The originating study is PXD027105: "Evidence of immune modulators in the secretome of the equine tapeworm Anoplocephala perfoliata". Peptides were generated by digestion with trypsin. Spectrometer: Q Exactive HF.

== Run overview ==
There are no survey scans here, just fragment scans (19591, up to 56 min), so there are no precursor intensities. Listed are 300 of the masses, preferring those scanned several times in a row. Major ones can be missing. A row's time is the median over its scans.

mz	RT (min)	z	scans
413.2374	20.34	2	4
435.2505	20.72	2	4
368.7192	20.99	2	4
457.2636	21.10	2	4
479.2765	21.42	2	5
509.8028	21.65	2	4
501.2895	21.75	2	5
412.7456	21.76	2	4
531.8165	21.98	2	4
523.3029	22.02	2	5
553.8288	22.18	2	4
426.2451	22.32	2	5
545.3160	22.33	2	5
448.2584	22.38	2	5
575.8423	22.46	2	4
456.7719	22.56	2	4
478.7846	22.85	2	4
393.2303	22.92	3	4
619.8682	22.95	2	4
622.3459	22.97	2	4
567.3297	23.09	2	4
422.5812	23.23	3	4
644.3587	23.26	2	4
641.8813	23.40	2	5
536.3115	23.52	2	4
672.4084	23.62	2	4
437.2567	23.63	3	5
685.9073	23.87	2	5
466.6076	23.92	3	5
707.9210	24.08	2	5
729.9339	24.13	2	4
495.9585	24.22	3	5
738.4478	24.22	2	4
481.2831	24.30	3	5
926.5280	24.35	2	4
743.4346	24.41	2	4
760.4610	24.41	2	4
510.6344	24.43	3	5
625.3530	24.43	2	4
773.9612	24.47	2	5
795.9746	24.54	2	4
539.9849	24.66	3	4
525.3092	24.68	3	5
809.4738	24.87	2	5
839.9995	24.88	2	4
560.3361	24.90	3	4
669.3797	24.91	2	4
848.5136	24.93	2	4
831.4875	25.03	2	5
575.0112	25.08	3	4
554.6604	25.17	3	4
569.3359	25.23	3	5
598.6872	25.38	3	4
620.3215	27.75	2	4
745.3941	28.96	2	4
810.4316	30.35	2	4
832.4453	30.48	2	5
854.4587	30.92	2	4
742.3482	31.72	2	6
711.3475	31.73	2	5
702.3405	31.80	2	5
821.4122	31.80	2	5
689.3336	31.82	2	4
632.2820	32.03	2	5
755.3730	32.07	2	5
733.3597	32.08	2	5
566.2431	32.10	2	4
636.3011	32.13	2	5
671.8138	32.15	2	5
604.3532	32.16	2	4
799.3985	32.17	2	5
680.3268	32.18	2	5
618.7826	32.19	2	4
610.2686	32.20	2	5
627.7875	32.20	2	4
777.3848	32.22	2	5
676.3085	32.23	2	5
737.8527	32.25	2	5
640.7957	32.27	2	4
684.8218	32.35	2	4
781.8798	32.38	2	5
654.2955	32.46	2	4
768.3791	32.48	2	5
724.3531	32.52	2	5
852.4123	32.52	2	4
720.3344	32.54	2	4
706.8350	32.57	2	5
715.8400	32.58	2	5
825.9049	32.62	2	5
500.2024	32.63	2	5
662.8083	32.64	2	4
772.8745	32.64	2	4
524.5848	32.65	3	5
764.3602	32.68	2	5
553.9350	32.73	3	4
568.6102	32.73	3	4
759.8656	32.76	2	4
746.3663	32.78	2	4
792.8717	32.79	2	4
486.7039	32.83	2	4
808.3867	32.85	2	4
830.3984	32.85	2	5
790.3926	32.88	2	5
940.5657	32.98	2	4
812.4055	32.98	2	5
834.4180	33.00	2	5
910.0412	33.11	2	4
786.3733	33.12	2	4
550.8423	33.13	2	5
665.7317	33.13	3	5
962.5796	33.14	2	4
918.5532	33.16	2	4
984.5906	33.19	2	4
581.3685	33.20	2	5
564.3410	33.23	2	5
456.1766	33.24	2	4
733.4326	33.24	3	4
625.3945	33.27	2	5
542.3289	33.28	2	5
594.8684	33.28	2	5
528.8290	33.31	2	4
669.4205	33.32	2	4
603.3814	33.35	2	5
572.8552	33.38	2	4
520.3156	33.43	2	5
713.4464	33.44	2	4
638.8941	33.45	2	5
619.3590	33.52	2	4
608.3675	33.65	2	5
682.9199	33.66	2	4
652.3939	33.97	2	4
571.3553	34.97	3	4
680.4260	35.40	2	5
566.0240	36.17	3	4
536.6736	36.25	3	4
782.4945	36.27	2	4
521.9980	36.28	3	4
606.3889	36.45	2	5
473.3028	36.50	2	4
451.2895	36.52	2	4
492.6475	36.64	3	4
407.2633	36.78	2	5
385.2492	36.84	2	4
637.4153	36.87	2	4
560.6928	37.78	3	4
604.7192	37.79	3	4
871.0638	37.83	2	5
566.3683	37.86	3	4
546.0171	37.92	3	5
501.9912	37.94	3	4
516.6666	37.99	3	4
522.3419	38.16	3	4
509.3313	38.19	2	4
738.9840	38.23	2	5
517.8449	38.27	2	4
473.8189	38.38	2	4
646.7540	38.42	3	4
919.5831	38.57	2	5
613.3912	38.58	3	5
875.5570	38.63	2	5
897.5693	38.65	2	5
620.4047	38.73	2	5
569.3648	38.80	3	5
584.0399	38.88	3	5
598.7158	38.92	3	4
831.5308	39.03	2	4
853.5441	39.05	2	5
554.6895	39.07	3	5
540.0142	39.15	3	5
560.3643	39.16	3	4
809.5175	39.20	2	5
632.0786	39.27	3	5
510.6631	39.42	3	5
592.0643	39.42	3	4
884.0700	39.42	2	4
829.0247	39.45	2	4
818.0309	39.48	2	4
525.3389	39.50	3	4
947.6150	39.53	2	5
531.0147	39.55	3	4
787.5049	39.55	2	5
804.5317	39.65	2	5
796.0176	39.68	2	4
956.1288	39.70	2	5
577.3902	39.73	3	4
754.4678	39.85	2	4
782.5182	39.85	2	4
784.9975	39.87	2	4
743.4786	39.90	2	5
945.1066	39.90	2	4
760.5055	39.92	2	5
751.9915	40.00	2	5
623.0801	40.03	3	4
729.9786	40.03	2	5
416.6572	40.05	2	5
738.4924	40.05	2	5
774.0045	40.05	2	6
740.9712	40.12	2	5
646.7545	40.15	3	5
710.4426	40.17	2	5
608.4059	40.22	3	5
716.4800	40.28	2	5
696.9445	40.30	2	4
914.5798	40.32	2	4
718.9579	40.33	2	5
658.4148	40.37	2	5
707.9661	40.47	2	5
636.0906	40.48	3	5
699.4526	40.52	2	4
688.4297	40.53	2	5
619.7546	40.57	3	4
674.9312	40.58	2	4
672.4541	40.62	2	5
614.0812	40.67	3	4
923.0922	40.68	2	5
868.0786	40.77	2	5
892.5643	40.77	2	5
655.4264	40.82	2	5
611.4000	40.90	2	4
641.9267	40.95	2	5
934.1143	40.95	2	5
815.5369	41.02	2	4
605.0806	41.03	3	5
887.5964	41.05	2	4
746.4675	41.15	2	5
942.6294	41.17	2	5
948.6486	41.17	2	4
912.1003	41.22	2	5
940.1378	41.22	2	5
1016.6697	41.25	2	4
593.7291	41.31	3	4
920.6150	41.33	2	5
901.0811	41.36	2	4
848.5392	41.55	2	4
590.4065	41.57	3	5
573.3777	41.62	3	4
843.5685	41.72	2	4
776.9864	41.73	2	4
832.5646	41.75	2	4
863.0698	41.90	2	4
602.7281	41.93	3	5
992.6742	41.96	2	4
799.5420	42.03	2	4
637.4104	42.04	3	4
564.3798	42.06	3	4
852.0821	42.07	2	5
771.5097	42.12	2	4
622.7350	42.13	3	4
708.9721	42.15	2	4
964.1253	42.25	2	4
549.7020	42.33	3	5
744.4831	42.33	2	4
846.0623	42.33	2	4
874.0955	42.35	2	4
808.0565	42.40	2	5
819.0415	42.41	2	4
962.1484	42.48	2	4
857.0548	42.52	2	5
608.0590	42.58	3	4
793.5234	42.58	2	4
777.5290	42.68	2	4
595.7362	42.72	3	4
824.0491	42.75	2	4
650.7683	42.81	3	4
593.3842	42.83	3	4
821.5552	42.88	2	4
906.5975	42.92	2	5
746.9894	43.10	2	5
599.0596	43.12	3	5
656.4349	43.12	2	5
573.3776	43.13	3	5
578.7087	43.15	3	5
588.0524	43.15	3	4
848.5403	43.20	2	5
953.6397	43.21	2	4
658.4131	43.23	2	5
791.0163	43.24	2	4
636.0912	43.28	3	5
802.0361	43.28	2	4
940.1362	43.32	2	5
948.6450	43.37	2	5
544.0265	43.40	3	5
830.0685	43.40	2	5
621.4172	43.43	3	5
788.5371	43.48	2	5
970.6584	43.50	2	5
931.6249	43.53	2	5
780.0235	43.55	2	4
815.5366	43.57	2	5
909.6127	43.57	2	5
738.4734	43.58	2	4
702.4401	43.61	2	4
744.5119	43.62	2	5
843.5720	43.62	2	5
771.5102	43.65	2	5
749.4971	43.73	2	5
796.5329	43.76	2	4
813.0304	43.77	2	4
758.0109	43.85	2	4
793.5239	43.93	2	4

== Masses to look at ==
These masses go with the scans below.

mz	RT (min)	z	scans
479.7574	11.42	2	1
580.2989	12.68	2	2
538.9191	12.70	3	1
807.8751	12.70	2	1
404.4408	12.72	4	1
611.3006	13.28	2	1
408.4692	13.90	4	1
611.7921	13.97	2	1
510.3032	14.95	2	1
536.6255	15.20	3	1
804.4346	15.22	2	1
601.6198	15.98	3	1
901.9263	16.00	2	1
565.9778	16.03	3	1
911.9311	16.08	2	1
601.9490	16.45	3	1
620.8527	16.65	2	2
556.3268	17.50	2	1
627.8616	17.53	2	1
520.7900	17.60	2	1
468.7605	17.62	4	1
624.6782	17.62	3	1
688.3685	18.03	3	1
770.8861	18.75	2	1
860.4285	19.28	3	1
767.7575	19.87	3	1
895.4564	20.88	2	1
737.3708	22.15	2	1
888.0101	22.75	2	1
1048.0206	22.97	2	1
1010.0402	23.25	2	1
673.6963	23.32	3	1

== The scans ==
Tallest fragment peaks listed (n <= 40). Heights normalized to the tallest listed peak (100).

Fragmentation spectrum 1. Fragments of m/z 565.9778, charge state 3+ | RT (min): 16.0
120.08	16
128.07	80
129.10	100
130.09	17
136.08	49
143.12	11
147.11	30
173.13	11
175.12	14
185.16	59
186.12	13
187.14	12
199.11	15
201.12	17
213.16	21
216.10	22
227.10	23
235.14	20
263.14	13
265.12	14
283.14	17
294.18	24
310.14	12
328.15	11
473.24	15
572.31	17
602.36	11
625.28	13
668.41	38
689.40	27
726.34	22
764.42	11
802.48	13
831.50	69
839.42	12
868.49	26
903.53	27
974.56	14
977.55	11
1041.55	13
What each peak is:
| m/z | ion |
|---|---|
| 129.10 | y(1)-H2O |
| 130.09 | y(1)-NH3 |
| 147.11 | y(1) |
| 185.16 | a(2) |
| 213.16 | b(2) |
| 572.31 | b(11)-H2O^2 |
| 977.55 | y(9)-CH4SO |
| 1041.55 | y(9) |
Putative peptide: IVTNNLNAAHILM(+15.99)QK - 60%

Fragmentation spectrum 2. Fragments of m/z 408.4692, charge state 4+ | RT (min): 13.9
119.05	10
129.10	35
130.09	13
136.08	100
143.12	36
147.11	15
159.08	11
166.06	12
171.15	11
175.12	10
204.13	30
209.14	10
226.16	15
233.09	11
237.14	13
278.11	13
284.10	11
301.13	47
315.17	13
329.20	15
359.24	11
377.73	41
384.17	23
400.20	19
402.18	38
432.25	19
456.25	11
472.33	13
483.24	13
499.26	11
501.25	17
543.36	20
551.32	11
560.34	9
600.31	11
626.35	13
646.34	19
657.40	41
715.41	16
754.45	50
What each peak is:
| m/z | ion |
|---|---|
| 129.10 | y(1)-H2O |
| 130.09 | y(1)-NH3 |
| 136.08 | imm(Y) |
| 147.11 | y(1) |
| 204.13 | y(2) |
| 209.14 | internal HV-CO |
| 226.16 | internal PK |
| 237.14 | internal HV |
| 278.11 | internal YN |
| 301.13 | internal YH |
| 315.17 | y(3)-H2O |
| 329.20 | y(6)^2 |
| 377.73 | y(7)^2 |
| 384.17 | b(3)-H2O |
| 400.20 | internal YHV |
| 402.18 | b(3) |
| 432.25 | y(4) |
| 456.25 | y(12)^3 |
| 483.24 | b(4)-H2O |
| 499.26 | internal YHVV |
| 501.25 | b(4) |
| 551.32 | internal PPKVE |
| 560.34 | y(5) |
| 600.31 | b(5) |
| 657.40 | y(6) |
| 754.45 | y(7) |
Putative peptide: TYHVVYNPPKVEGK - 99%

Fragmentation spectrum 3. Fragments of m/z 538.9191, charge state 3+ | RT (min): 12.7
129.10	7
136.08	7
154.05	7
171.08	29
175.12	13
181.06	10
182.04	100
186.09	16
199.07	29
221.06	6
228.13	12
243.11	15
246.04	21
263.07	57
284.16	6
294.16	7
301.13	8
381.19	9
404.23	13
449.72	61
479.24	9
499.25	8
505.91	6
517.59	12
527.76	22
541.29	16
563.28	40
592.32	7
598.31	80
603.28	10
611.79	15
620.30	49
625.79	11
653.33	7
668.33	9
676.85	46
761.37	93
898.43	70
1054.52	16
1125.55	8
What each peak is:
| m/z | ion |
|---|---|
| 136.08 | imm(Y) |
| 175.12 | y(1) |
| 186.09 | internal NA |
| 199.07 | b(2)-CH4SO |
| 228.13 | internal LN |
| 243.11 | internal NAG |
| 263.07 | b(2) |
| 294.16 | internal GVH |
| 301.13 | internal HY |
| 381.19 | y(6)^2 |
| 404.23 | y(3) |
| 449.72 | y(7)^2 |
| 499.25 | y(8)^2 |
| 517.59 | parent-CH4SO^3 |
| 527.76 | y(9)^2 |
| 541.29 | y(4) |
| 563.28 | y(10)^2 |
| 598.31 | y(5) |
| 611.79 | y(11)-NH3^2 |
| 620.30 | y(11)^2 |
| 653.33 | b(7)-CH4SO |
| 668.33 | y(12)-NH3^2 |
| 676.85 | y(12)^2 |
| 761.37 | y(6) |
| 898.43 | y(7) |
| 1054.52 | y(9) |
| 1125.55 | y(10) |
Putative peptide: DM(+15.99)LNAGVHYGHQTR - 99%

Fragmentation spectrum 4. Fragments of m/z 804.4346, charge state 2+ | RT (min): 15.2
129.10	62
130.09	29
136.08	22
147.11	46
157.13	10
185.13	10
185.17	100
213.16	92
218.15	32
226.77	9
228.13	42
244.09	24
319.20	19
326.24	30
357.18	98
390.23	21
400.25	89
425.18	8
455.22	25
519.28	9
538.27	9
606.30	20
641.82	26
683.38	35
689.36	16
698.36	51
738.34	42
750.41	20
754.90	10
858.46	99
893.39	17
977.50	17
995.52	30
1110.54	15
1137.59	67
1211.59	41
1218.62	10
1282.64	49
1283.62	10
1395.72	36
What each peak is:
| m/z | ion |
|---|---|
| 129.10 | y(1)-H2O |
| 130.09 | y(1)-NH3 |
| 147.11 | y(1) |
| 157.13 | internal IA-CO |
| 185.13 | internal IA |
| 185.17 | a(2) |
| 213.16 | b(2) |
| 218.15 | y(2) |
| 319.20 | y(3) |
| 326.24 | b(3) |
| 390.23 | y(4) |
| 425.18 | internal ATDH |
| 519.28 | y(5) |
| 606.30 | y(11)^2 |
| 641.82 | y(12)^2 |
| 689.36 | y(13)-H2O^2 |
| 698.36 | y(13)^2 |
| 750.41 | b(7) |
| 754.90 | y(14)^2 |
| 858.46 | y(8) |
| 977.50 | y(9)-H2O |
| 995.52 | y(9) |
| 1110.54 | y(10) |
| 1211.59 | y(11) |
| 1218.62 | b(11) |
| 1282.64 | y(12) |
| 1395.72 | y(13) |
Putative peptide: VIIATDHPEIEATAK - 99%

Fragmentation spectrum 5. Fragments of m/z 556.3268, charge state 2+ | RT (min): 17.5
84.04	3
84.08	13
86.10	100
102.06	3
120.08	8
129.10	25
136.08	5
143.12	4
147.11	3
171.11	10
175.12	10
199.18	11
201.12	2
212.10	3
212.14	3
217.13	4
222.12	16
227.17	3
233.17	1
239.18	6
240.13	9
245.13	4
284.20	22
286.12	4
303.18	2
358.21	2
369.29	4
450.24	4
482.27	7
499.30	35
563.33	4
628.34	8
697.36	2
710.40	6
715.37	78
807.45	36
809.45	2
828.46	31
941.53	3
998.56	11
What each peak is:
| m/z | ion |
|---|---|
| 84.04 | imm(E-H2O) |
| 86.10 | imm(L/I) |
| 102.06 | imm(E) |
| 143.12 | a(2) |
| 171.11 | b(2) |
| 175.12 | y(1) |
| 199.18 | internal LI-CO |
| 201.12 | internal IS |
| 212.10 | internal PN |
| 227.17 | internal LI |
| 284.20 | b(3) |
| 482.27 | y(4)-NH3 |
| 499.30 | y(4) |
| 628.34 | y(5) |
| 697.36 | y(6)-H2O |
| 710.40 | b(7) |
| 715.37 | y(6) |
| 828.46 | y(7) |
| 998.56 | y(9) |
Putative peptide: LGLISEPNLR - 99%

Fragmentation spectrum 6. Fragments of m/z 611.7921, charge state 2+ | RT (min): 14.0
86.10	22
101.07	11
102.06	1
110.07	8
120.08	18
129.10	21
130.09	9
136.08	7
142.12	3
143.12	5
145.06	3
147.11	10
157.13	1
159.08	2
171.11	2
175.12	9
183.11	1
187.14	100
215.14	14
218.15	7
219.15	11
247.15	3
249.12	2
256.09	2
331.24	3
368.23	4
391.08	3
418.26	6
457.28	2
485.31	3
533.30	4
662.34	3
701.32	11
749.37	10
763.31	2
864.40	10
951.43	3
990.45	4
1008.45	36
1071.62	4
What each peak is:
| m/z | ion |
|---|---|
| 86.10 | imm(L/I) |
| 102.06 | imm(E) |
| 129.10 | y(1)-H2O |
| 130.09 | y(1)-NH3 |
| 143.12 | internal IG-CO |
| 145.06 | internal GS |
| 147.11 | y(1) |
| 171.11 | internal IG |
| 187.14 | a(2) |
| 215.14 | b(2) |
| 218.15 | y(2) |
| 331.24 | y(3) |
| 418.26 | y(4) |
| 533.30 | y(5) |
| 662.34 | y(6) |
| 749.37 | y(7) |
| 864.40 | y(8) |
| 951.43 | y(9) |
| 990.45 | y(10)-H2O |
| 1008.45 | y(10) |
Putative peptide: TIGSN(+0.98)SEDSIAK - 99%

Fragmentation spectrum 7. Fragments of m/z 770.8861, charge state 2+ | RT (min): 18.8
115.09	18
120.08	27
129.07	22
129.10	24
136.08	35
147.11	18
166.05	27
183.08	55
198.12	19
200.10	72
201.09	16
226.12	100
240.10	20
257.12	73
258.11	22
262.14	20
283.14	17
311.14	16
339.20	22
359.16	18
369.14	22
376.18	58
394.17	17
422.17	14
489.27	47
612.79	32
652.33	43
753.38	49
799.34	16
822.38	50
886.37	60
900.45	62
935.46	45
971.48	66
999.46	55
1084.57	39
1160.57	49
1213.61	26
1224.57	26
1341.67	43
What each peak is:
| m/z | ion |
|---|---|
| 120.08 | imm(F) |
| 129.07 | internal GA |
| 129.10 | y(1)-H2O |
| 136.08 | imm(Y) |
| 147.11 | y(1) |
| 183.08 | b(2)-NH3 |
| 200.10 | b(2) |
| 201.09 | internal AE |
| 240.10 | b(3)-NH3 |
| 257.12 | b(3) |
| 258.11 | internal GAE |
| 262.14 | y(2) |
| 311.14 | b(4)-NH3 |
| 359.16 | y(3)-NH3 |
| 376.18 | y(3) |
| 489.27 | y(4) |
| 652.33 | y(5) |
| 753.38 | y(6) |
| 900.45 | y(7) |
| 971.48 | y(8) |
| 1084.57 | y(9) |
| 1213.61 | y(10) |
| 1341.67 | y(12) |
Putative peptide: AQGAELAFTYLNDK - 99%

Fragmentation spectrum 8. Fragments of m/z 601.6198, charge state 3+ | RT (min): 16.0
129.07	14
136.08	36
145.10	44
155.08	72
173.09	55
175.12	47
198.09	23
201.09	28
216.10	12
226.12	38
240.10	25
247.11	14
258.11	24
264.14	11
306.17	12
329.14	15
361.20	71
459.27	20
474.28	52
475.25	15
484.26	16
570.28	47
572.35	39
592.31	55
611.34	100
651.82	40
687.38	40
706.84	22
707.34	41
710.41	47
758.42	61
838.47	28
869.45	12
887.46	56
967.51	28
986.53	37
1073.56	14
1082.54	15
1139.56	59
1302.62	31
What each peak is:
| m/z | ion |
|---|---|
| 136.08 | imm(Y) |
| 145.10 | a(2) |
| 155.08 | b(2)-H2O |
| 173.09 | b(2) |
| 175.12 | y(1) |
| 201.09 | internal AE |
| 226.12 | b(3)-H2O |
| 240.10 | internal EQ-H2O |
| 258.11 | internal EQ |
| 306.17 | y(4)^2 |
| 329.14 | internal AEQ |
| 361.20 | y(2) |
| 474.28 | y(3) |
| 484.26 | y(7)^2 |
| 570.28 | y(9)^2 |
| 611.34 | y(4) |
| 651.82 | y(10)^2 |
| 706.84 | y(11)-H2O^2 |
| 707.34 | y(11)-NH3^2 |
| 710.41 | y(5) |
| 838.47 | y(6) |
| 967.51 | y(7) |
| 1082.54 | y(8) |
| 1139.56 | y(9) |
| 1302.62 | y(10) |
Putative peptide: ATAEQYGDEQVHIWR - 99%

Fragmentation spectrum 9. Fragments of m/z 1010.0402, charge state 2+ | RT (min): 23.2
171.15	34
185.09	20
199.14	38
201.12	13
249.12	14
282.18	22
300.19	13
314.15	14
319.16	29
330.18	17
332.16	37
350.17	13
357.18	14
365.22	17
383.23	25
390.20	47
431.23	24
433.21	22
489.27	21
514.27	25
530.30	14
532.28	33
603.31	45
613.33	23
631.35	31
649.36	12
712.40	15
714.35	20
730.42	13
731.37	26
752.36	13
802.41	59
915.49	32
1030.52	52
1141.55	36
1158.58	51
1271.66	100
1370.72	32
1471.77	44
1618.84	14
What each peak is:
| m/z | ion |
|---|---|
| 171.15 | a(2) |
| 199.14 | b(2) |
| 201.12 | internal VT |
| 249.12 | internal TF |
| 282.18 | b(3)-H2O |
| 300.19 | b(3) |
| 314.15 | internal AQN |
| 319.16 | y(3) |
| 332.16 | internal TTF-H2O |
| 350.17 | internal TTF |
| 357.18 | internal IQD |
| 383.23 | b(4)-H2O |
| 390.20 | y(4) |
| 489.27 | y(5) |
| 530.30 | b(5)-H2O |
| 603.31 | y(6) |
| 631.35 | b(6)-H2O |
| 649.36 | b(6) |
| 714.35 | y(7)-NH3 |
| 730.42 | b(7)-H2O |
| 731.37 | y(7) |
| 802.41 | y(8) |
| 915.49 | y(9) |
| 1030.52 | y(10) |
| 1141.55 | y(11)-NH3 |
| 1158.58 | y(11) |
| 1271.66 | y(12) |
| 1370.72 | y(13) |
| 1471.77 | y(14) |
| 1618.84 | y(15) |
Putative peptide: VVTTFTVIQDIAQNVAGDK - 99%

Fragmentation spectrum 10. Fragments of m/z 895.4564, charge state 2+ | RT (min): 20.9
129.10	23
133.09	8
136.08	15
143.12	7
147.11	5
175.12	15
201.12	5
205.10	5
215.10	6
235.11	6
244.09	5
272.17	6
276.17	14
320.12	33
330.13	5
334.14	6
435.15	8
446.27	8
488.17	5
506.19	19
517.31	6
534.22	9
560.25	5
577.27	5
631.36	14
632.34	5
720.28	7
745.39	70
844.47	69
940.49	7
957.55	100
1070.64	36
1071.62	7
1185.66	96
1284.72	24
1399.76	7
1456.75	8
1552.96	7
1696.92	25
What each peak is:
| m/z | ion |
|---|---|
| 175.12 | y(1) |
| 205.10 | internal FG |
| 215.10 | internal DV |
| 276.17 | y(2) |
| 320.12 | internal DFG |
| 330.13 | internal DVD |
| 334.14 | b(3) |
| 435.15 | internal DFGD |
| 446.27 | y(4) |
| 488.17 | b(5)-H2O |
| 506.19 | b(5) |
| 517.31 | y(5) |
| 631.36 | y(6) |
| 720.28 | b(7) |
| 745.39 | y(7) |
| 844.47 | y(8) |
| 957.55 | y(9) |
| 1070.64 | y(10) |
| 1185.66 | y(11) |
| 1284.72 | y(12) |
| 1399.76 | y(13) |
Putative peptide: ADFGDVDILVNNAGITR - 99%

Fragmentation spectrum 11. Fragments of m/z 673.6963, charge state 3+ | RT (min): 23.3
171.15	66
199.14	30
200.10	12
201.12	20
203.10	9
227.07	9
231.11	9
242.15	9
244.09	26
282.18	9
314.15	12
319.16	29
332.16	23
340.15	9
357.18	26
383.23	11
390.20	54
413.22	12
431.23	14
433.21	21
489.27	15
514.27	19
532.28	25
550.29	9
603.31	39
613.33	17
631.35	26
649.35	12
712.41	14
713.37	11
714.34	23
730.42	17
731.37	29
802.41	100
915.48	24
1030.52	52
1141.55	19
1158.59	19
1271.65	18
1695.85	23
Same neutral mass as scan 9, at another charge and at about the same time. The peaks in common include scan 9's y(5), y(6), y(7), y(8), y(9), y(10), y(11) and y(12).
What each peak is:
| m/z | ion |
|---|---|
| 171.15 | a(2) |
| 199.14 | b(2) |
| 200.10 | internal AQ |
| 201.12 | internal VT |
| 203.10 | internal TT |
| 242.15 | internal IQ |
| 244.09 | internal QD |
| 282.18 | b(3)-H2O |
| 314.15 | internal AQN |
| 319.16 | y(3) |
| 357.18 | y(7)-H2O^2 |
| 383.23 | b(4)-H2O |
| 390.20 | y(4) |
| 413.22 | internal AQNV |
| 489.27 | y(5) |
| 603.31 | y(6) |
| 631.35 | b(6)-H2O |
| 649.35 | b(6) |
| 714.34 | y(7)-NH3 |
| 730.42 | b(7)-H2O |
| 731.37 | y(7) |
| 802.41 | y(8) |
| 915.48 | y(9) |
| 1030.52 | y(10) |
| 1141.55 | y(11)-NH3 |
| 1158.59 | y(11) |
| 1271.65 | y(12) |
Putative peptide: VVTTFTVIQDIAQNVAGDK - 99%

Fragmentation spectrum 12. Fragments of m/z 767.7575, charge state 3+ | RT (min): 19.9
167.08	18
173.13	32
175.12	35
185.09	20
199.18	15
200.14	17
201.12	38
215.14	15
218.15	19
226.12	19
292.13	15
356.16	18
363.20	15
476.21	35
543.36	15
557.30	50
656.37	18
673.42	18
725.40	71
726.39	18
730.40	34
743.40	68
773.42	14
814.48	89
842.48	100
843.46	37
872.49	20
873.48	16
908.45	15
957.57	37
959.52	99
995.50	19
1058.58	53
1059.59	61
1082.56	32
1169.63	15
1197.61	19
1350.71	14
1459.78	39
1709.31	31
What each peak is:
| m/z | ion |
|---|---|
| 167.08 | internal PS-H2O |
| 185.09 | internal PS |
| 200.14 | y(2)-H2O |
| 201.12 | y(2)-NH3 |
| 215.14 | internal LT |
| 218.15 | y(2) |
| 356.16 | internal PSGN |
| 363.20 | b(7)-H2O^2 |
| 557.30 | b(5) |
| 656.37 | b(6) |
| 673.42 | y(7) |
| 725.40 | b(7)-H2O |
| 726.39 | b(7)-NH3 |
| 730.40 | y(15)^2 |
| 743.40 | b(7) |
| 814.48 | a(8) |
| 842.48 | b(8) |
| 957.57 | y(10) |
| 1169.63 | a(12) |
| 1197.61 | b(12) |
| 1459.78 | y(15) |
Putative peptide: RSDVVVSVPSGNFGNLTAGLIAK - 90%

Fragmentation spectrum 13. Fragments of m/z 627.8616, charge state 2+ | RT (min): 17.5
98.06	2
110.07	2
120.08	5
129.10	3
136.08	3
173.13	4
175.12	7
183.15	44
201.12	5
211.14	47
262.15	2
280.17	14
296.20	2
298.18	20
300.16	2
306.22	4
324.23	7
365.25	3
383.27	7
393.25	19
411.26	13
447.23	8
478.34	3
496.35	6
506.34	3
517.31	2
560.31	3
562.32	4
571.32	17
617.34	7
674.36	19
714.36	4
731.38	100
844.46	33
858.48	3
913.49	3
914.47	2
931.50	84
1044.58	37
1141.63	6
What each peak is:
| m/z | ion |
|---|---|
| 173.13 | internal LS-CO |
| 175.12 | y(1) |
| 183.15 | a(2) |
| 201.12 | internal LS |
| 211.14 | b(2) |
| 262.15 | y(2) |
| 280.17 | internal PLS-H2O |
| 298.18 | internal PLS |
| 306.22 | b(3)-H2O |
| 324.23 | b(3) |
| 383.27 | a(4) |
| 393.25 | b(4)-H2O |
| 411.26 | b(4) |
| 447.23 | y(4) |
| 506.34 | b(5)-H2O |
| 560.31 | y(5) |
| 562.32 | y(12)-H2O^2 |
| 571.32 | y(12)^2 |
| 617.34 | y(6) |
| 674.36 | y(7) |
| 714.36 | y(8)-NH3 |
| 731.38 | y(8) |
| 844.46 | y(9) |
| 913.49 | y(10)-H2O |
| 914.47 | y(10)-NH3 |
| 931.50 | y(10) |
| 1044.58 | y(11) |
| 1141.63 | y(12) |
Putative peptide: LPLSIGGGIGQSR - 99%

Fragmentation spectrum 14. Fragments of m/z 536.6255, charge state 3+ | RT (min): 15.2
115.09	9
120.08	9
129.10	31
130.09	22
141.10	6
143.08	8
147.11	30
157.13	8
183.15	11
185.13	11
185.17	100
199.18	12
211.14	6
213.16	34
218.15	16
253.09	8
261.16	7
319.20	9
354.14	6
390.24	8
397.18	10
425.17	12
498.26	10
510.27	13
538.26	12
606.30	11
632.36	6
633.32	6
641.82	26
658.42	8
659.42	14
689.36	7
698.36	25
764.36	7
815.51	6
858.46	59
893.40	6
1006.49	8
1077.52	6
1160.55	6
The same neutral mass as scan 4, in a different charge state and at about the same time. Recurring here: that scan's y(1), y(2), y(3), y(4), y(8), y(11)^2, y(12)^2 and y(13)^2.
What each peak is:
| m/z | ion |
|---|---|
| 129.10 | y(1)-H2O |
| 130.09 | y(1)-NH3 |
| 147.11 | y(1) |
| 157.13 | internal IA-CO |
| 185.13 | internal IA |
| 185.17 | a(2) |
| 213.16 | b(2) |
| 218.15 | y(2) |
| 253.09 | internal DH |
| 319.20 | y(3) |
| 354.14 | internal TDH |
| 390.24 | y(4) |
| 498.26 | y(9)^2 |
| 606.30 | y(11)^2 |
| 632.36 | y(6) |
| 633.32 | y(12)-NH3^2 |
| 641.82 | y(12)^2 |
| 689.36 | y(13)-H2O^2 |
| 698.36 | y(13)^2 |
| 858.46 | y(8) |
Putative peptide: VIIATDHPEIEATAK - 99%

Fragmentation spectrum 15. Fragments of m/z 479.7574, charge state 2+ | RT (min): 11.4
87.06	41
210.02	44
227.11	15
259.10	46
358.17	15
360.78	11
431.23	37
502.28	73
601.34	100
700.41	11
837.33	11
What each peak is:
| m/z | ion |
|---|---|
| 87.06 | imm(N) |
| 259.10 | b(3) |
| 358.17 | b(4) |
| 431.23 | y(4) |
| 502.28 | y(5) |
| 601.34 | y(6) |
| 700.41 | y(7) |
Putative peptide: SGNVVAGQAR - 90%

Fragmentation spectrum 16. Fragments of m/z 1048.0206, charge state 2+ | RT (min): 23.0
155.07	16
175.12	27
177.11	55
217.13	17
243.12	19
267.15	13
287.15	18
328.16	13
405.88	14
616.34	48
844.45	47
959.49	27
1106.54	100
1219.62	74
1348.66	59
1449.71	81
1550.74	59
What each peak is:
| m/z | ion |
|---|---|
| 175.12 | y(1) |
| 616.34 | y(6) |
| 844.45 | y(8) |
| 959.49 | y(9) |
| 1106.54 | y(10) |
| 1219.62 | y(11) |
| 1348.66 | y(12) |
| 1449.71 | y(13) |
| 1550.74 | y(14) |
Putative peptide: VGSGPFTTELFDEVGAEIAR - 90%

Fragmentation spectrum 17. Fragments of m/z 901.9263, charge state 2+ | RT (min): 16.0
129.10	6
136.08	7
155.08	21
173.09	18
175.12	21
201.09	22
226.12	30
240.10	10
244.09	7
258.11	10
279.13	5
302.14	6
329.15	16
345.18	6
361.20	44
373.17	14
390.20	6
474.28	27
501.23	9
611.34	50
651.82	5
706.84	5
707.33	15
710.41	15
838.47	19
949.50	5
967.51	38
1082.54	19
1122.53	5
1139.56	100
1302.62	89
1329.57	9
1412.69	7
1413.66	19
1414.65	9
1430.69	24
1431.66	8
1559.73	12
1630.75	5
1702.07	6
Same neutral mass as scan 8, at another charge and at about the same time. The peaks in common include that scan's y(4), y(5), y(6), y(7), y(8), y(9), y(10) and y(10)^2.
What each peak is:
| m/z | ion |
|---|---|
| 136.08 | imm(Y) |
| 155.08 | b(2)-H2O |
| 173.09 | b(2) |
| 175.12 | y(1) |
| 201.09 | internal AE |
| 226.12 | b(3)-H2O |
| 240.10 | internal EQ-H2O |
| 258.11 | internal EQ |
| 302.14 | internal TAE |
| 329.15 | internal AEQ |
| 345.18 | a(4) |
| 361.20 | y(2) |
| 373.17 | b(4) |
| 474.28 | y(3) |
| 501.23 | b(5) |
| 611.34 | y(4) |
| 651.82 | y(10)^2 |
| 706.84 | y(11)-H2O^2 |
| 707.33 | y(11)-NH3^2 |
| 710.41 | y(5) |
| 838.47 | y(6) |
| 949.50 | y(7)-H2O |
| 967.51 | y(7) |
| 1082.54 | y(8) |
| 1122.53 | y(9)-NH3 |
| 1139.56 | y(9) |
| 1302.62 | y(10) |
| 1329.57 | b(12) |
| 1413.66 | y(11)-NH3 |
| 1430.69 | y(11) |
| 1559.73 | y(12) |
| 1630.75 | y(13) |
Putative peptide: ATAEQYGDEQVHIWR - 99%

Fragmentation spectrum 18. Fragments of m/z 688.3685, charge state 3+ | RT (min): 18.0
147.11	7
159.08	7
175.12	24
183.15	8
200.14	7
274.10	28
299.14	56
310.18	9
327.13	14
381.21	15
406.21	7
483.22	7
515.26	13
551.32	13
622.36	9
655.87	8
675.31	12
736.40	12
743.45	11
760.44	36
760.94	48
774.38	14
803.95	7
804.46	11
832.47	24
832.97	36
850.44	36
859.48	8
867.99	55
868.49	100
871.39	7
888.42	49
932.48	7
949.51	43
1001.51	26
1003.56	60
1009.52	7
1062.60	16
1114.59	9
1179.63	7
What each peak is:
| m/z | ion |
|---|---|
| 175.12 | y(1) |
| 299.14 | a(2) |
| 327.13 | b(2) |
| 515.26 | y(4) |
| 760.44 | y(13)^2 |
| 760.94 | y(13)^2 M+1 |
| 803.95 | y(14)^2 |
| 804.46 | y(14)^2 M+1 |
| 832.47 | y(15)^2 |
| 832.97 | y(15)^2 M+1 |
| 859.48 | y(16)-NH3^2 |
| 867.99 | y(16)^2 |
| 868.49 | y(16)^2 M+1 |
| 949.51 | y(17)^2 |
| 1009.52 | y(8)-NH3 |
| 1179.63 | y(10)-NH3 |
Putative peptide: YYAGSPLLAVNQLRPQDR as its M+2 isotope - 90%

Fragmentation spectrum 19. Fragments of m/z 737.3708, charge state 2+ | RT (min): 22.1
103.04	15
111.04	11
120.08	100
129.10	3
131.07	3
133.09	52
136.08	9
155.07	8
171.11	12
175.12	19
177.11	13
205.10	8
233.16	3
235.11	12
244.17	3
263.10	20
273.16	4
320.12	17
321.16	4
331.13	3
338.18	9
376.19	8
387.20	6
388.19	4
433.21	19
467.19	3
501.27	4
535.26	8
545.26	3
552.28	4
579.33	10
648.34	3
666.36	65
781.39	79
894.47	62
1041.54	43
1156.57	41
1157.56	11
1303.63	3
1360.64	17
What each peak is:
| m/z | ion |
|---|---|
| 120.08 | imm(F) |
| 136.08 | imm(Y) |
| 171.11 | b(2) |
| 175.12 | y(1) |
| 205.10 | internal GF |
| 235.11 | internal FD-CO |
| 263.10 | internal FD |
| 320.12 | internal GFD |
| 321.16 | y(2)-NH3 |
| 338.18 | y(2) |
| 376.19 | internal DFL |
| 433.21 | b(4) |
| 467.19 | internal GFDF |
| 579.33 | y(5) |
| 648.34 | y(6)-H2O |
| 666.36 | y(6) |
| 781.39 | y(7) |
| 894.47 | y(8) |
| 1041.54 | y(9) |
| 1156.57 | y(10) |
| 1303.63 | y(11) |
Putative peptide: LGFDFLDSGAIYR - 99%

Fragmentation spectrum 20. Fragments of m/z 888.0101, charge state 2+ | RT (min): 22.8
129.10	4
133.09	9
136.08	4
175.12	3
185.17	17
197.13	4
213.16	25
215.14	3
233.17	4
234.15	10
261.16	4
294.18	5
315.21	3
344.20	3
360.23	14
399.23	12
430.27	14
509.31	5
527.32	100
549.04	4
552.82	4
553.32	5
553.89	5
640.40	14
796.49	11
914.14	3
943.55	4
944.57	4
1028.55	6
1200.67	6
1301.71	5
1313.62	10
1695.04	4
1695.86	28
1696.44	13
What each peak is:
| m/z | ion |
|---|---|
| 129.10 | y(1)-H2O |
| 185.17 | a(2) |
| 197.13 | internal PV |
| 213.16 | b(2) |
| 215.14 | internal LT |
| 233.17 | internal IF-CO |
| 234.15 | y(2) |
| 261.16 | internal IF |
| 294.18 | internal PPV |
| 360.23 | b(3) |
| 430.27 | y(4) |
| 509.31 | y(5)-H2O |
| 527.32 | y(5) |
| 640.40 | y(6) |
| 796.49 | y(8) |
| 1200.67 | y(12) |
| 1301.71 | y(13) |
Putative peptide: VIFLTADAFGVLPPVSK as its M+1 isotope - 99%

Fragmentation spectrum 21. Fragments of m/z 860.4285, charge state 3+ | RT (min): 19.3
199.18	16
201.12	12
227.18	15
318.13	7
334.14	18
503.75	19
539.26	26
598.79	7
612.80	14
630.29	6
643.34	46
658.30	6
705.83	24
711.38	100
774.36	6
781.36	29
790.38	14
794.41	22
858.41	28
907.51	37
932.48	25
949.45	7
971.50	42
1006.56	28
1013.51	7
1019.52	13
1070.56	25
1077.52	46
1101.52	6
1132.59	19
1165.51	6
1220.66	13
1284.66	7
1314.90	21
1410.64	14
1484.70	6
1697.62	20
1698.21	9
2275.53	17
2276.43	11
What each peak is: none
Putative peptide: none found

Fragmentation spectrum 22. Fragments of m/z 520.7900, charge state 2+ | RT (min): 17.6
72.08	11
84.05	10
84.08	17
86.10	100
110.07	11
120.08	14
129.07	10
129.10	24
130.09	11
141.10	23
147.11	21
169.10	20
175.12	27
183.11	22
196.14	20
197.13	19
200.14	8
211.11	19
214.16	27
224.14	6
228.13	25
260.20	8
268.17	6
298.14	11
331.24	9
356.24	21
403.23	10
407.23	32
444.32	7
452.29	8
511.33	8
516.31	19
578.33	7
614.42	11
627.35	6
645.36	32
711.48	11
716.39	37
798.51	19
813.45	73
What each peak is:
| m/z | ion |
|---|---|
| 84.05 | imm(E-H2O) |
| 86.10 | imm(L/I) |
| 141.10 | internal PA-CO |
| 169.10 | internal PA |
| 175.12 | y(1) |
| 200.14 | a(2) |
| 211.11 | b(2)-NH3 |
| 228.13 | b(2) |
| 298.14 | internal PAE |
| 403.23 | y(3) |
| 407.23 | y(7)^2 |
| 516.31 | y(4) |
| 627.35 | y(5)-H2O |
| 645.36 | y(5) |
| 716.39 | y(6) |
| 813.45 | y(7) |
Putative peptide: LNPAELIDR - 98%

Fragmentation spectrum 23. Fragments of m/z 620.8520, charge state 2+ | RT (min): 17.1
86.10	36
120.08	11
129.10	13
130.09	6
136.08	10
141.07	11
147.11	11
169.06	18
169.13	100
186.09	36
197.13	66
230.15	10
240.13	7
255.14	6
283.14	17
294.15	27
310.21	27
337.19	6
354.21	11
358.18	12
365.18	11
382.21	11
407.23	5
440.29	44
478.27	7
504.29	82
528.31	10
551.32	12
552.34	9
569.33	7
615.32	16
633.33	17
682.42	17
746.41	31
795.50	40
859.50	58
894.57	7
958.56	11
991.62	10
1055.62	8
What each peak is:
| m/z | ion |
|---|---|
| 86.10 | imm(L/I) |
| 129.10 | y(1)-H2O |
| 130.09 | y(1)-NH3 |
| 147.11 | y(1) |
| 169.06 | b(2)-NH3 |
| 169.13 | internal PV-CO |
| 186.09 | b(2) |
| 197.13 | internal PV |
| 230.15 | y(2)-CH4SO |
| 255.14 | a(3) |
| 283.14 | b(3) |
| 294.15 | y(2) |
| 310.21 | internal PVL |
| 354.21 | a(4) |
| 358.18 | internal PIM(+15.99) |
| 365.18 | b(4)-NH3 |
| 382.21 | b(4) |
| 407.23 | y(3) |
| 440.29 | y(4)-CH4SO |
| 478.27 | b(5)-NH3 |
| 504.29 | y(4) |
| 528.31 | y(9)^2 |
| 552.34 | internal PVLLE |
| 569.33 | y(5)-CH4SO |
| 615.32 | y(5)-H2O |
| 633.33 | y(5) |
| 682.42 | y(6)-CH4SO |
| 746.41 | y(6) |
| 795.50 | y(7)-CH4SO |
| 859.50 | y(7) |
| 894.57 | y(8)-CH4SO |
| 958.56 | y(8) |
| 991.62 | y(9)-CH4SO |
| 1055.62 | y(9) |
Putative peptide: ANPVLLEPIM(+15.99)K - 99%

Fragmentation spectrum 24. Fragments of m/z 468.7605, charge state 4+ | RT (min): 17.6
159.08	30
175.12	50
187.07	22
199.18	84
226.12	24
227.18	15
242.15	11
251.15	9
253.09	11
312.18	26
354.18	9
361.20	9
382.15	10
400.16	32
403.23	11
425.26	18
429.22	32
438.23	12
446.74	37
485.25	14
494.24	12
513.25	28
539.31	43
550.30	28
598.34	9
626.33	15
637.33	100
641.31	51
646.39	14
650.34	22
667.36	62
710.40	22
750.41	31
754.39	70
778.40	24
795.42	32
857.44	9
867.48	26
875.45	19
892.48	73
What each peak is:
| m/z | ion |
|---|---|
| 175.12 | y(1) |
| 199.18 | a(2) |
| 226.12 | internal PQ |
| 227.18 | b(2) |
| 242.15 | internal IQ |
| 251.15 | internal HI |
| 253.09 | internal DH |
| 312.18 | y(2) |
| 354.18 | internal PQQ |
| 400.16 | internal FDH |
| 425.26 | y(3) |
| 438.23 | y(7)-NH3^2 |
| 446.74 | y(7)^2 |
| 494.24 | internal DHIQ |
| 513.25 | internal LFDH |
| 539.31 | y(4) |
| 598.34 | a(5) |
| 626.33 | b(5) |
| 650.34 | y(5)-NH3 |
| 667.36 | y(5) |
| 778.40 | y(6)-NH3 |
| 795.42 | y(6) |
| 867.48 | b(7) |
| 875.45 | y(7)-NH3 |
| 892.48 | y(7) |
Putative peptide: LLFDHIQIPQQNIHR - 99%

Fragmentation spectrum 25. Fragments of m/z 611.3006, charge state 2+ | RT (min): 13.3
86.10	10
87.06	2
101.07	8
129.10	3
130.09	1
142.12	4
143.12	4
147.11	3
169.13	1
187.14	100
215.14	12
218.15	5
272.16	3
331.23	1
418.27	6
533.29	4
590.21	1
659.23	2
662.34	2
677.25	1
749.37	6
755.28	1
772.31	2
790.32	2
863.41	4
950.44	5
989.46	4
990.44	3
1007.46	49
Relative to scan 6, this peptide measures about 0.98 Da lighter. The peaks in common include that scan's b(2), y(1), y(2), y(3), y(4), y(5), y(6) and y(7). Moved by the same mass: that scan's y(8) to 863.41, y(9) to 950.44, y(10) to 1007.46.
What each peak is:
| m/z | ion |
|---|---|
| 86.10 | imm(L/I) |
| 87.06 | imm(N) |
| 129.10 | y(1)-H2O |
| 130.09 | y(1)-NH3 |
| 147.11 | y(1) |
| 187.14 | a(2) |
| 215.14 | b(2) |
| 218.15 | y(2) |
| 272.16 | b(3) |
| 331.23 | y(3) |
| 418.27 | y(4) |
| 533.29 | y(5) |
| 662.34 | y(6) |
| 749.37 | y(7) |
| 863.41 | y(8) |
| 950.44 | y(9) |
| 989.46 | y(10)-H2O |
| 990.44 | y(10)-NH3 |
| 1007.46 | y(10) |
Putative peptide: TIGSNSEDSIAK - 99%

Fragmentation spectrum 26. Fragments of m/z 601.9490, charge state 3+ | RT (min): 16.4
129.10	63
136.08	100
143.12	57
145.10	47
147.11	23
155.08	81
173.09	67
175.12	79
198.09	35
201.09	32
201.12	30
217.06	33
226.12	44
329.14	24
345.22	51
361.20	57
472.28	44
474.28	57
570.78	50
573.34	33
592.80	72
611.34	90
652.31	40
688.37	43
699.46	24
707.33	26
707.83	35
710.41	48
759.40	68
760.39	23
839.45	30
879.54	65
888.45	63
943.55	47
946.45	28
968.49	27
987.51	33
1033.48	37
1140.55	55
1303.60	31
Relative to scan 17, this peptide measures about 0.99 Da heavier. The peaks in common include scan 17's b(2), y(1), y(2), y(3), y(4) and y(5). Shifted by that mass, divided by the ion's charge: that scan's y(6) to 839.45, y(7) to 968.49, y(9) to 1140.55, y(10) to 1303.60, y(10)^2 to 652.31.
What each peak is:
| m/z | ion |
|---|---|
| 136.08 | imm(Y) |
| 145.10 | a(2) |
| 155.08 | b(2)-H2O |
| 173.09 | b(2) |
| 175.12 | y(1) |
| 201.09 | internal AE |
| 226.12 | b(3)-H2O |
| 361.20 | y(2) |
| 474.28 | y(3) |
| 570.78 | y(9)^2 |
| 611.34 | y(4) |
| 652.31 | y(10)^2 |
| 707.33 | y(11)-H2O^2 |
| 707.83 | y(11)-NH3^2 |
| 710.41 | y(5) |
| 839.45 | y(6) |
| 968.49 | y(7) |
| 1140.55 | y(9) |
| 1303.60 | y(10) |
Putative peptide: ATAEQYGDEQ(+0.98)VHIWR - 99%

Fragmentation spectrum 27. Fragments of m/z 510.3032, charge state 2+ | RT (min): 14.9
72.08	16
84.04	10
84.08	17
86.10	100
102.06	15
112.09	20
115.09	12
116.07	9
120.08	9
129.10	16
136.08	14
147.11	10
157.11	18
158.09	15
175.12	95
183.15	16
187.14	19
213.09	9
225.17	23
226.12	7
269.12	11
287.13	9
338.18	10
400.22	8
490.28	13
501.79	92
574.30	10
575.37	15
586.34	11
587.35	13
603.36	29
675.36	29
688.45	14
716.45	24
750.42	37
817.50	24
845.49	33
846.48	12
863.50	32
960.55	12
What each peak is:
| m/z | ion |
|---|---|
| 84.04 | imm(E-H2O) |
| 86.10 | imm(L/I) |
| 102.06 | imm(E) |
| 112.09 | imm(R-NH3) |
| 136.08 | imm(Y) |
| 157.11 | y(1)-H2O |
| 158.09 | y(1)-NH3 |
| 175.12 | y(1) |
| 287.13 | y(2)-NH3 |
| 400.22 | y(3)-NH3 |
| 490.28 | b(4) |
| 501.79 | parent-NH3^2 |
| 586.34 | b(5)-NH3 |
| 587.35 | y(5) |
| 603.36 | b(5) |
| 688.45 | a(6) |
| 716.45 | b(6) |
| 750.42 | y(6) |
| 817.50 | a(7) |
| 845.49 | b(7) |
| 863.50 | y(7) |
Putative peptide: RIYGILER - 99%

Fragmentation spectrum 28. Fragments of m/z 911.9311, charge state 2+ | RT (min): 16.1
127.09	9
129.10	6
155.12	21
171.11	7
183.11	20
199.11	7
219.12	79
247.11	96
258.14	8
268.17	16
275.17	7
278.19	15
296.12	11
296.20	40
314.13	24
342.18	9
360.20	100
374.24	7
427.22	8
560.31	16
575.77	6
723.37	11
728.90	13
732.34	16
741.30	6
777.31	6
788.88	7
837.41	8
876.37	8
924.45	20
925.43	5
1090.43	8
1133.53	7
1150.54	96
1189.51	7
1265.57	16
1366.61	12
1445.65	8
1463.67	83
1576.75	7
What each peak is:
| m/z | ion |
|---|---|
| 129.10 | y(1)-H2O |
| 171.11 | internal PT-CO |
| 183.11 | b(2)-CH4SO |
| 199.11 | internal PT |
| 219.12 | a(2) |
| 247.11 | b(2) |
| 258.14 | y(2)-NH3 |
| 275.17 | y(2) |
| 296.12 | internal PTD-H2O |
| 296.20 | b(3)-CH4SO |
| 314.13 | internal PTD |
| 342.18 | b(3)-H2O |
| 360.20 | b(3) |
| 374.24 | y(3) |
| 427.22 | internal LPTD |
| 560.31 | y(5) |
| 575.77 | y(10)^2 |
| 723.37 | y(6) |
| 732.34 | y(13)^2 |
| 788.88 | y(14)^2 |
| 837.41 | y(7) |
| 924.45 | y(8) |
| 1150.54 | y(10) |
| 1265.57 | y(11) |
| 1366.61 | y(12) |
| 1445.65 | y(13)-H2O |
| 1463.67 | y(13) |
| 1576.75 | y(14) |
Putative peptide: M(+15.99)VLPTDPESNYGEVQK - 99%

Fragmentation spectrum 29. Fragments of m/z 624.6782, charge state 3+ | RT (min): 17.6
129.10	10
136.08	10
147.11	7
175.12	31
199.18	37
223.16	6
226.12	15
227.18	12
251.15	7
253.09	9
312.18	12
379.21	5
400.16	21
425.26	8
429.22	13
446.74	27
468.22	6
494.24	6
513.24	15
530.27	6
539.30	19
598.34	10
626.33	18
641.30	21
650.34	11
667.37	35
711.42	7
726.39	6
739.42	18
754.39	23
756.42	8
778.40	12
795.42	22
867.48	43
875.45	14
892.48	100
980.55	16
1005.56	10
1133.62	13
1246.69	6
Same neutral mass as scan 24, in a different charge state and at about the same time. Shared peaks include that scan's y(1), y(2), y(3), y(4), y(5), y(6), y(7) and y(7)^2.
What each peak is:
| m/z | ion |
|---|---|
| 175.12 | y(1) |
| 199.18 | a(2) |
| 223.16 | internal HI-CO |
| 226.12 | internal PQ |
| 227.18 | b(2) |
| 251.15 | internal HI |
| 253.09 | internal DH |
| 312.18 | y(2) |
| 379.21 | internal HIQ |
| 400.16 | internal FDH |
| 425.26 | y(3) |
| 446.74 | y(7)^2 |
| 468.22 | internal PQQN |
| 494.24 | internal DHIQ |
| 513.24 | internal LFDH |
| 539.30 | y(4) |
| 598.34 | a(5) |
| 626.33 | b(5) |
| 650.34 | y(5)-NH3 |
| 667.37 | y(5) |
| 711.42 | a(6) |
| 739.42 | b(6) |
| 778.40 | y(6)-NH3 |
| 795.42 | y(6) |
| 867.48 | b(7) |
| 875.45 | y(7)-NH3 |
| 892.48 | y(7) |
| 980.55 | b(8) |
| 1005.56 | y(8) |
| 1133.62 | y(9) |
Putative peptide: LLFDHIQIPQQNIHR - 99%

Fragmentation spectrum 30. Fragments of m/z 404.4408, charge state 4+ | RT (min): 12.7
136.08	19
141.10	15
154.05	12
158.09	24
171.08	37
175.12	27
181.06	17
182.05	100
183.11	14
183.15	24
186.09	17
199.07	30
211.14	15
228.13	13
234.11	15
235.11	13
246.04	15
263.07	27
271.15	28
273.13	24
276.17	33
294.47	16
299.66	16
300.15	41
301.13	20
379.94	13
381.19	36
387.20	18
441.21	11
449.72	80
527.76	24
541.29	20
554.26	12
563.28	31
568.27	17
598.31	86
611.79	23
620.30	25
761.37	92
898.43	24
Same neutral mass as scan 3, in a different charge state and at about the same time. The peaks in common include that scan's y(5), y(6), y(6)^2, y(7), y(7)^2, y(9)^2, y(10)^2 and y(11)^2.
What each peak is:
| m/z | ion |
|---|---|
| 136.08 | imm(Y) |
| 158.09 | y(1)-NH3 |
| 175.12 | y(1) |
| 186.09 | internal NA |
| 199.07 | b(2)-CH4SO |
| 228.13 | internal LN |
| 263.07 | b(2) |
| 271.15 | y(4)^2 |
| 273.13 | internal HY-CO |
| 276.17 | y(2) |
| 299.66 | y(5)^2 |
| 300.15 | y(7)^3 |
| 301.13 | internal HY |
| 381.19 | y(6)^2 |
| 387.20 | y(3)-NH3 |
| 441.21 | y(7)-NH3^2 |
| 449.72 | y(7)^2 |
| 527.76 | y(9)^2 |
| 541.29 | y(4) |
| 554.26 | b(6)-CH4SO |
| 563.28 | y(10)^2 |
| 598.31 | y(5) |
| 611.79 | y(11)-NH3^2 |
| 620.30 | y(11)^2 |
| 761.37 | y(6) |
| 898.43 | y(7) |
Putative peptide: DM(+15.99)LNAGVHYGHQTR - 99%

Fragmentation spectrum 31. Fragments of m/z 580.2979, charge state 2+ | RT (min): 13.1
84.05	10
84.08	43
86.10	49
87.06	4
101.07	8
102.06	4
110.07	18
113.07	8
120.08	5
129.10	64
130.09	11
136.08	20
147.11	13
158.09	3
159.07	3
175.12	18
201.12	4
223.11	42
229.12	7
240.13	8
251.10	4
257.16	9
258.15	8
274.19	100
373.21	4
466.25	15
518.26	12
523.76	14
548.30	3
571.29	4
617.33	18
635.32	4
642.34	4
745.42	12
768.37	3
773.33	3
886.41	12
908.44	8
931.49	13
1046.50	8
What each peak is:
| m/z | ion |
|---|---|
| 84.05 | imm(E-H2O) |
| 84.08 | imm(K-NH3) |
| 86.10 | imm(L/I) |
| 102.06 | imm(E) |
| 158.09 | y(1)-NH3 |
| 175.12 | y(1) |
| 201.12 | a(2) |
| 229.12 | b(2) |
| 257.16 | y(2)-NH3 |
| 258.15 | a(3) |
| 274.19 | y(2) |
| 373.21 | y(6)^2 |
| 466.25 | y(8)^2 |
| 518.26 | y(4) |
| 523.76 | y(9)^2 |
| 571.29 | parent-H2O^2 |
| 617.33 | y(5) |
| 642.34 | b(6) |
| 745.42 | y(6) |
| 886.41 | b(8) |
| 931.49 | y(8) |
| 1046.50 | y(9) |
Putative peptide: IDGEKVEDVR - 99%

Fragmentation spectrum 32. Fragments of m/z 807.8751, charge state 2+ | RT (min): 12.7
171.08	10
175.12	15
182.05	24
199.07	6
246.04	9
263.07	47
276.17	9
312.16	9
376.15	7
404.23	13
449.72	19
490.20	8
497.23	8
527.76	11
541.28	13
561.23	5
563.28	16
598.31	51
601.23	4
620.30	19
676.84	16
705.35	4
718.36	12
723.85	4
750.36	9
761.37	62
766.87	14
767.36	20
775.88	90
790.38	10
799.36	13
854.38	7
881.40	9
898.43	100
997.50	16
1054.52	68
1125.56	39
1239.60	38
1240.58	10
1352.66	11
The same neutral mass as scan 3, at another charge and at about the same time. The peaks in common include scan 3's y(7), y(7)^2, y(9), y(9)^2, y(10), y(10)^2, y(11)^2 and y(12)^2.
What each peak is:
| m/z | ion |
|---|---|
| 175.12 | y(1) |
| 199.07 | b(2)-CH4SO |
| 263.07 | b(2) |
| 276.17 | y(2) |
| 312.16 | b(3)-CH4SO |
| 376.15 | b(3) |
| 404.23 | y(3) |
| 449.72 | y(7)^2 |
| 490.20 | b(4) |
| 497.23 | b(5)-CH4SO |
| 527.76 | y(9)^2 |
| 541.28 | y(4) |
| 561.23 | b(5) |
| 563.28 | y(10)^2 |
| 598.31 | y(5) |
| 601.23 | b(6)-NH3 |
| 620.30 | y(11)^2 |
| 676.84 | y(12)^2 |
| 718.36 | y(13)-CH4SO^2 |
| 750.36 | y(13)^2 |
| 761.37 | y(6) |
| 775.88 | parent-CH4SO^2 |
| 799.36 | parent-NH3^2 |
| 854.38 | b(8) |
| 881.40 | y(7)-NH3 |
| 898.43 | y(7) |
| 997.50 | y(8) |
| 1054.52 | y(9) |
| 1125.56 | y(10) |
| 1239.60 | y(11) |
Putative peptide: DM(+15.99)LNAGVHYGHQTR - 99%

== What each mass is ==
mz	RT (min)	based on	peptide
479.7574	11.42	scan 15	SGNVVAGQAR
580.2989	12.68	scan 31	IDGEKVEDVR
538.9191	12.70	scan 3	DM(+15.99)LNAGVHYGHQTR
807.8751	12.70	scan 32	DM(+15.99)LNAGVHYGHQTR
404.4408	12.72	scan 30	DM(+15.99)LNAGVHYGHQTR
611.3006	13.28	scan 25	TIGSNSEDSIAK
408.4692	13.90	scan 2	TYHVVYNPPKVEGK
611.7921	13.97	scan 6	TIGSN(+0.98)SEDSIAK
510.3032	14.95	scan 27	RIYGILER
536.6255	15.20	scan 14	VIIATDHPEIEATAK
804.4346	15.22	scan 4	VIIATDHPEIEATAK
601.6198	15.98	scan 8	ATAEQYGDEQVHIWR
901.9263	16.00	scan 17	ATAEQYGDEQVHIWR
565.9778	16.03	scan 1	IVTNNLNAAHILM(+15.99)QK (uncertain)
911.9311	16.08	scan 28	M(+15.99)VLPTDPESNYGEVQK
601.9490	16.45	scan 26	ATAEQYGDEQ(+0.98)VHIWR
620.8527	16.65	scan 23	ANPVLLEPIM(+15.99)K
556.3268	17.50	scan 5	LGLISEPNLR
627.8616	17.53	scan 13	LPLSIGGGIGQSR
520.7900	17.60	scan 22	LNPAELIDR
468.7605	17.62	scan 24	LLFDHIQIPQQNIHR
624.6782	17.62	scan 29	LLFDHIQIPQQNIHR
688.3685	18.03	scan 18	YYAGSPLLAVNQLRPQDR as its M+2 isotope
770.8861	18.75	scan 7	AQGAELAFTYLNDK
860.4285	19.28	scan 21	unassigned
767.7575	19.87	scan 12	RSDVVVSVPSGNFGNLTAGLIAK
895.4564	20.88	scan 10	ADFGDVDILVNNAGITR
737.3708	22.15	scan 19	LGFDFLDSGAIYR
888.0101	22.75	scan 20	VIFLTADAFGVLPPVSK as its M+1 isotope
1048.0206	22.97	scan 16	VGSGPFTTELFDEVGAEIAR
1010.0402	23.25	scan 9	VVTTFTVIQDIAQNVAGDK
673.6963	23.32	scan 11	VVTTFTVIQDIAQNVAGDK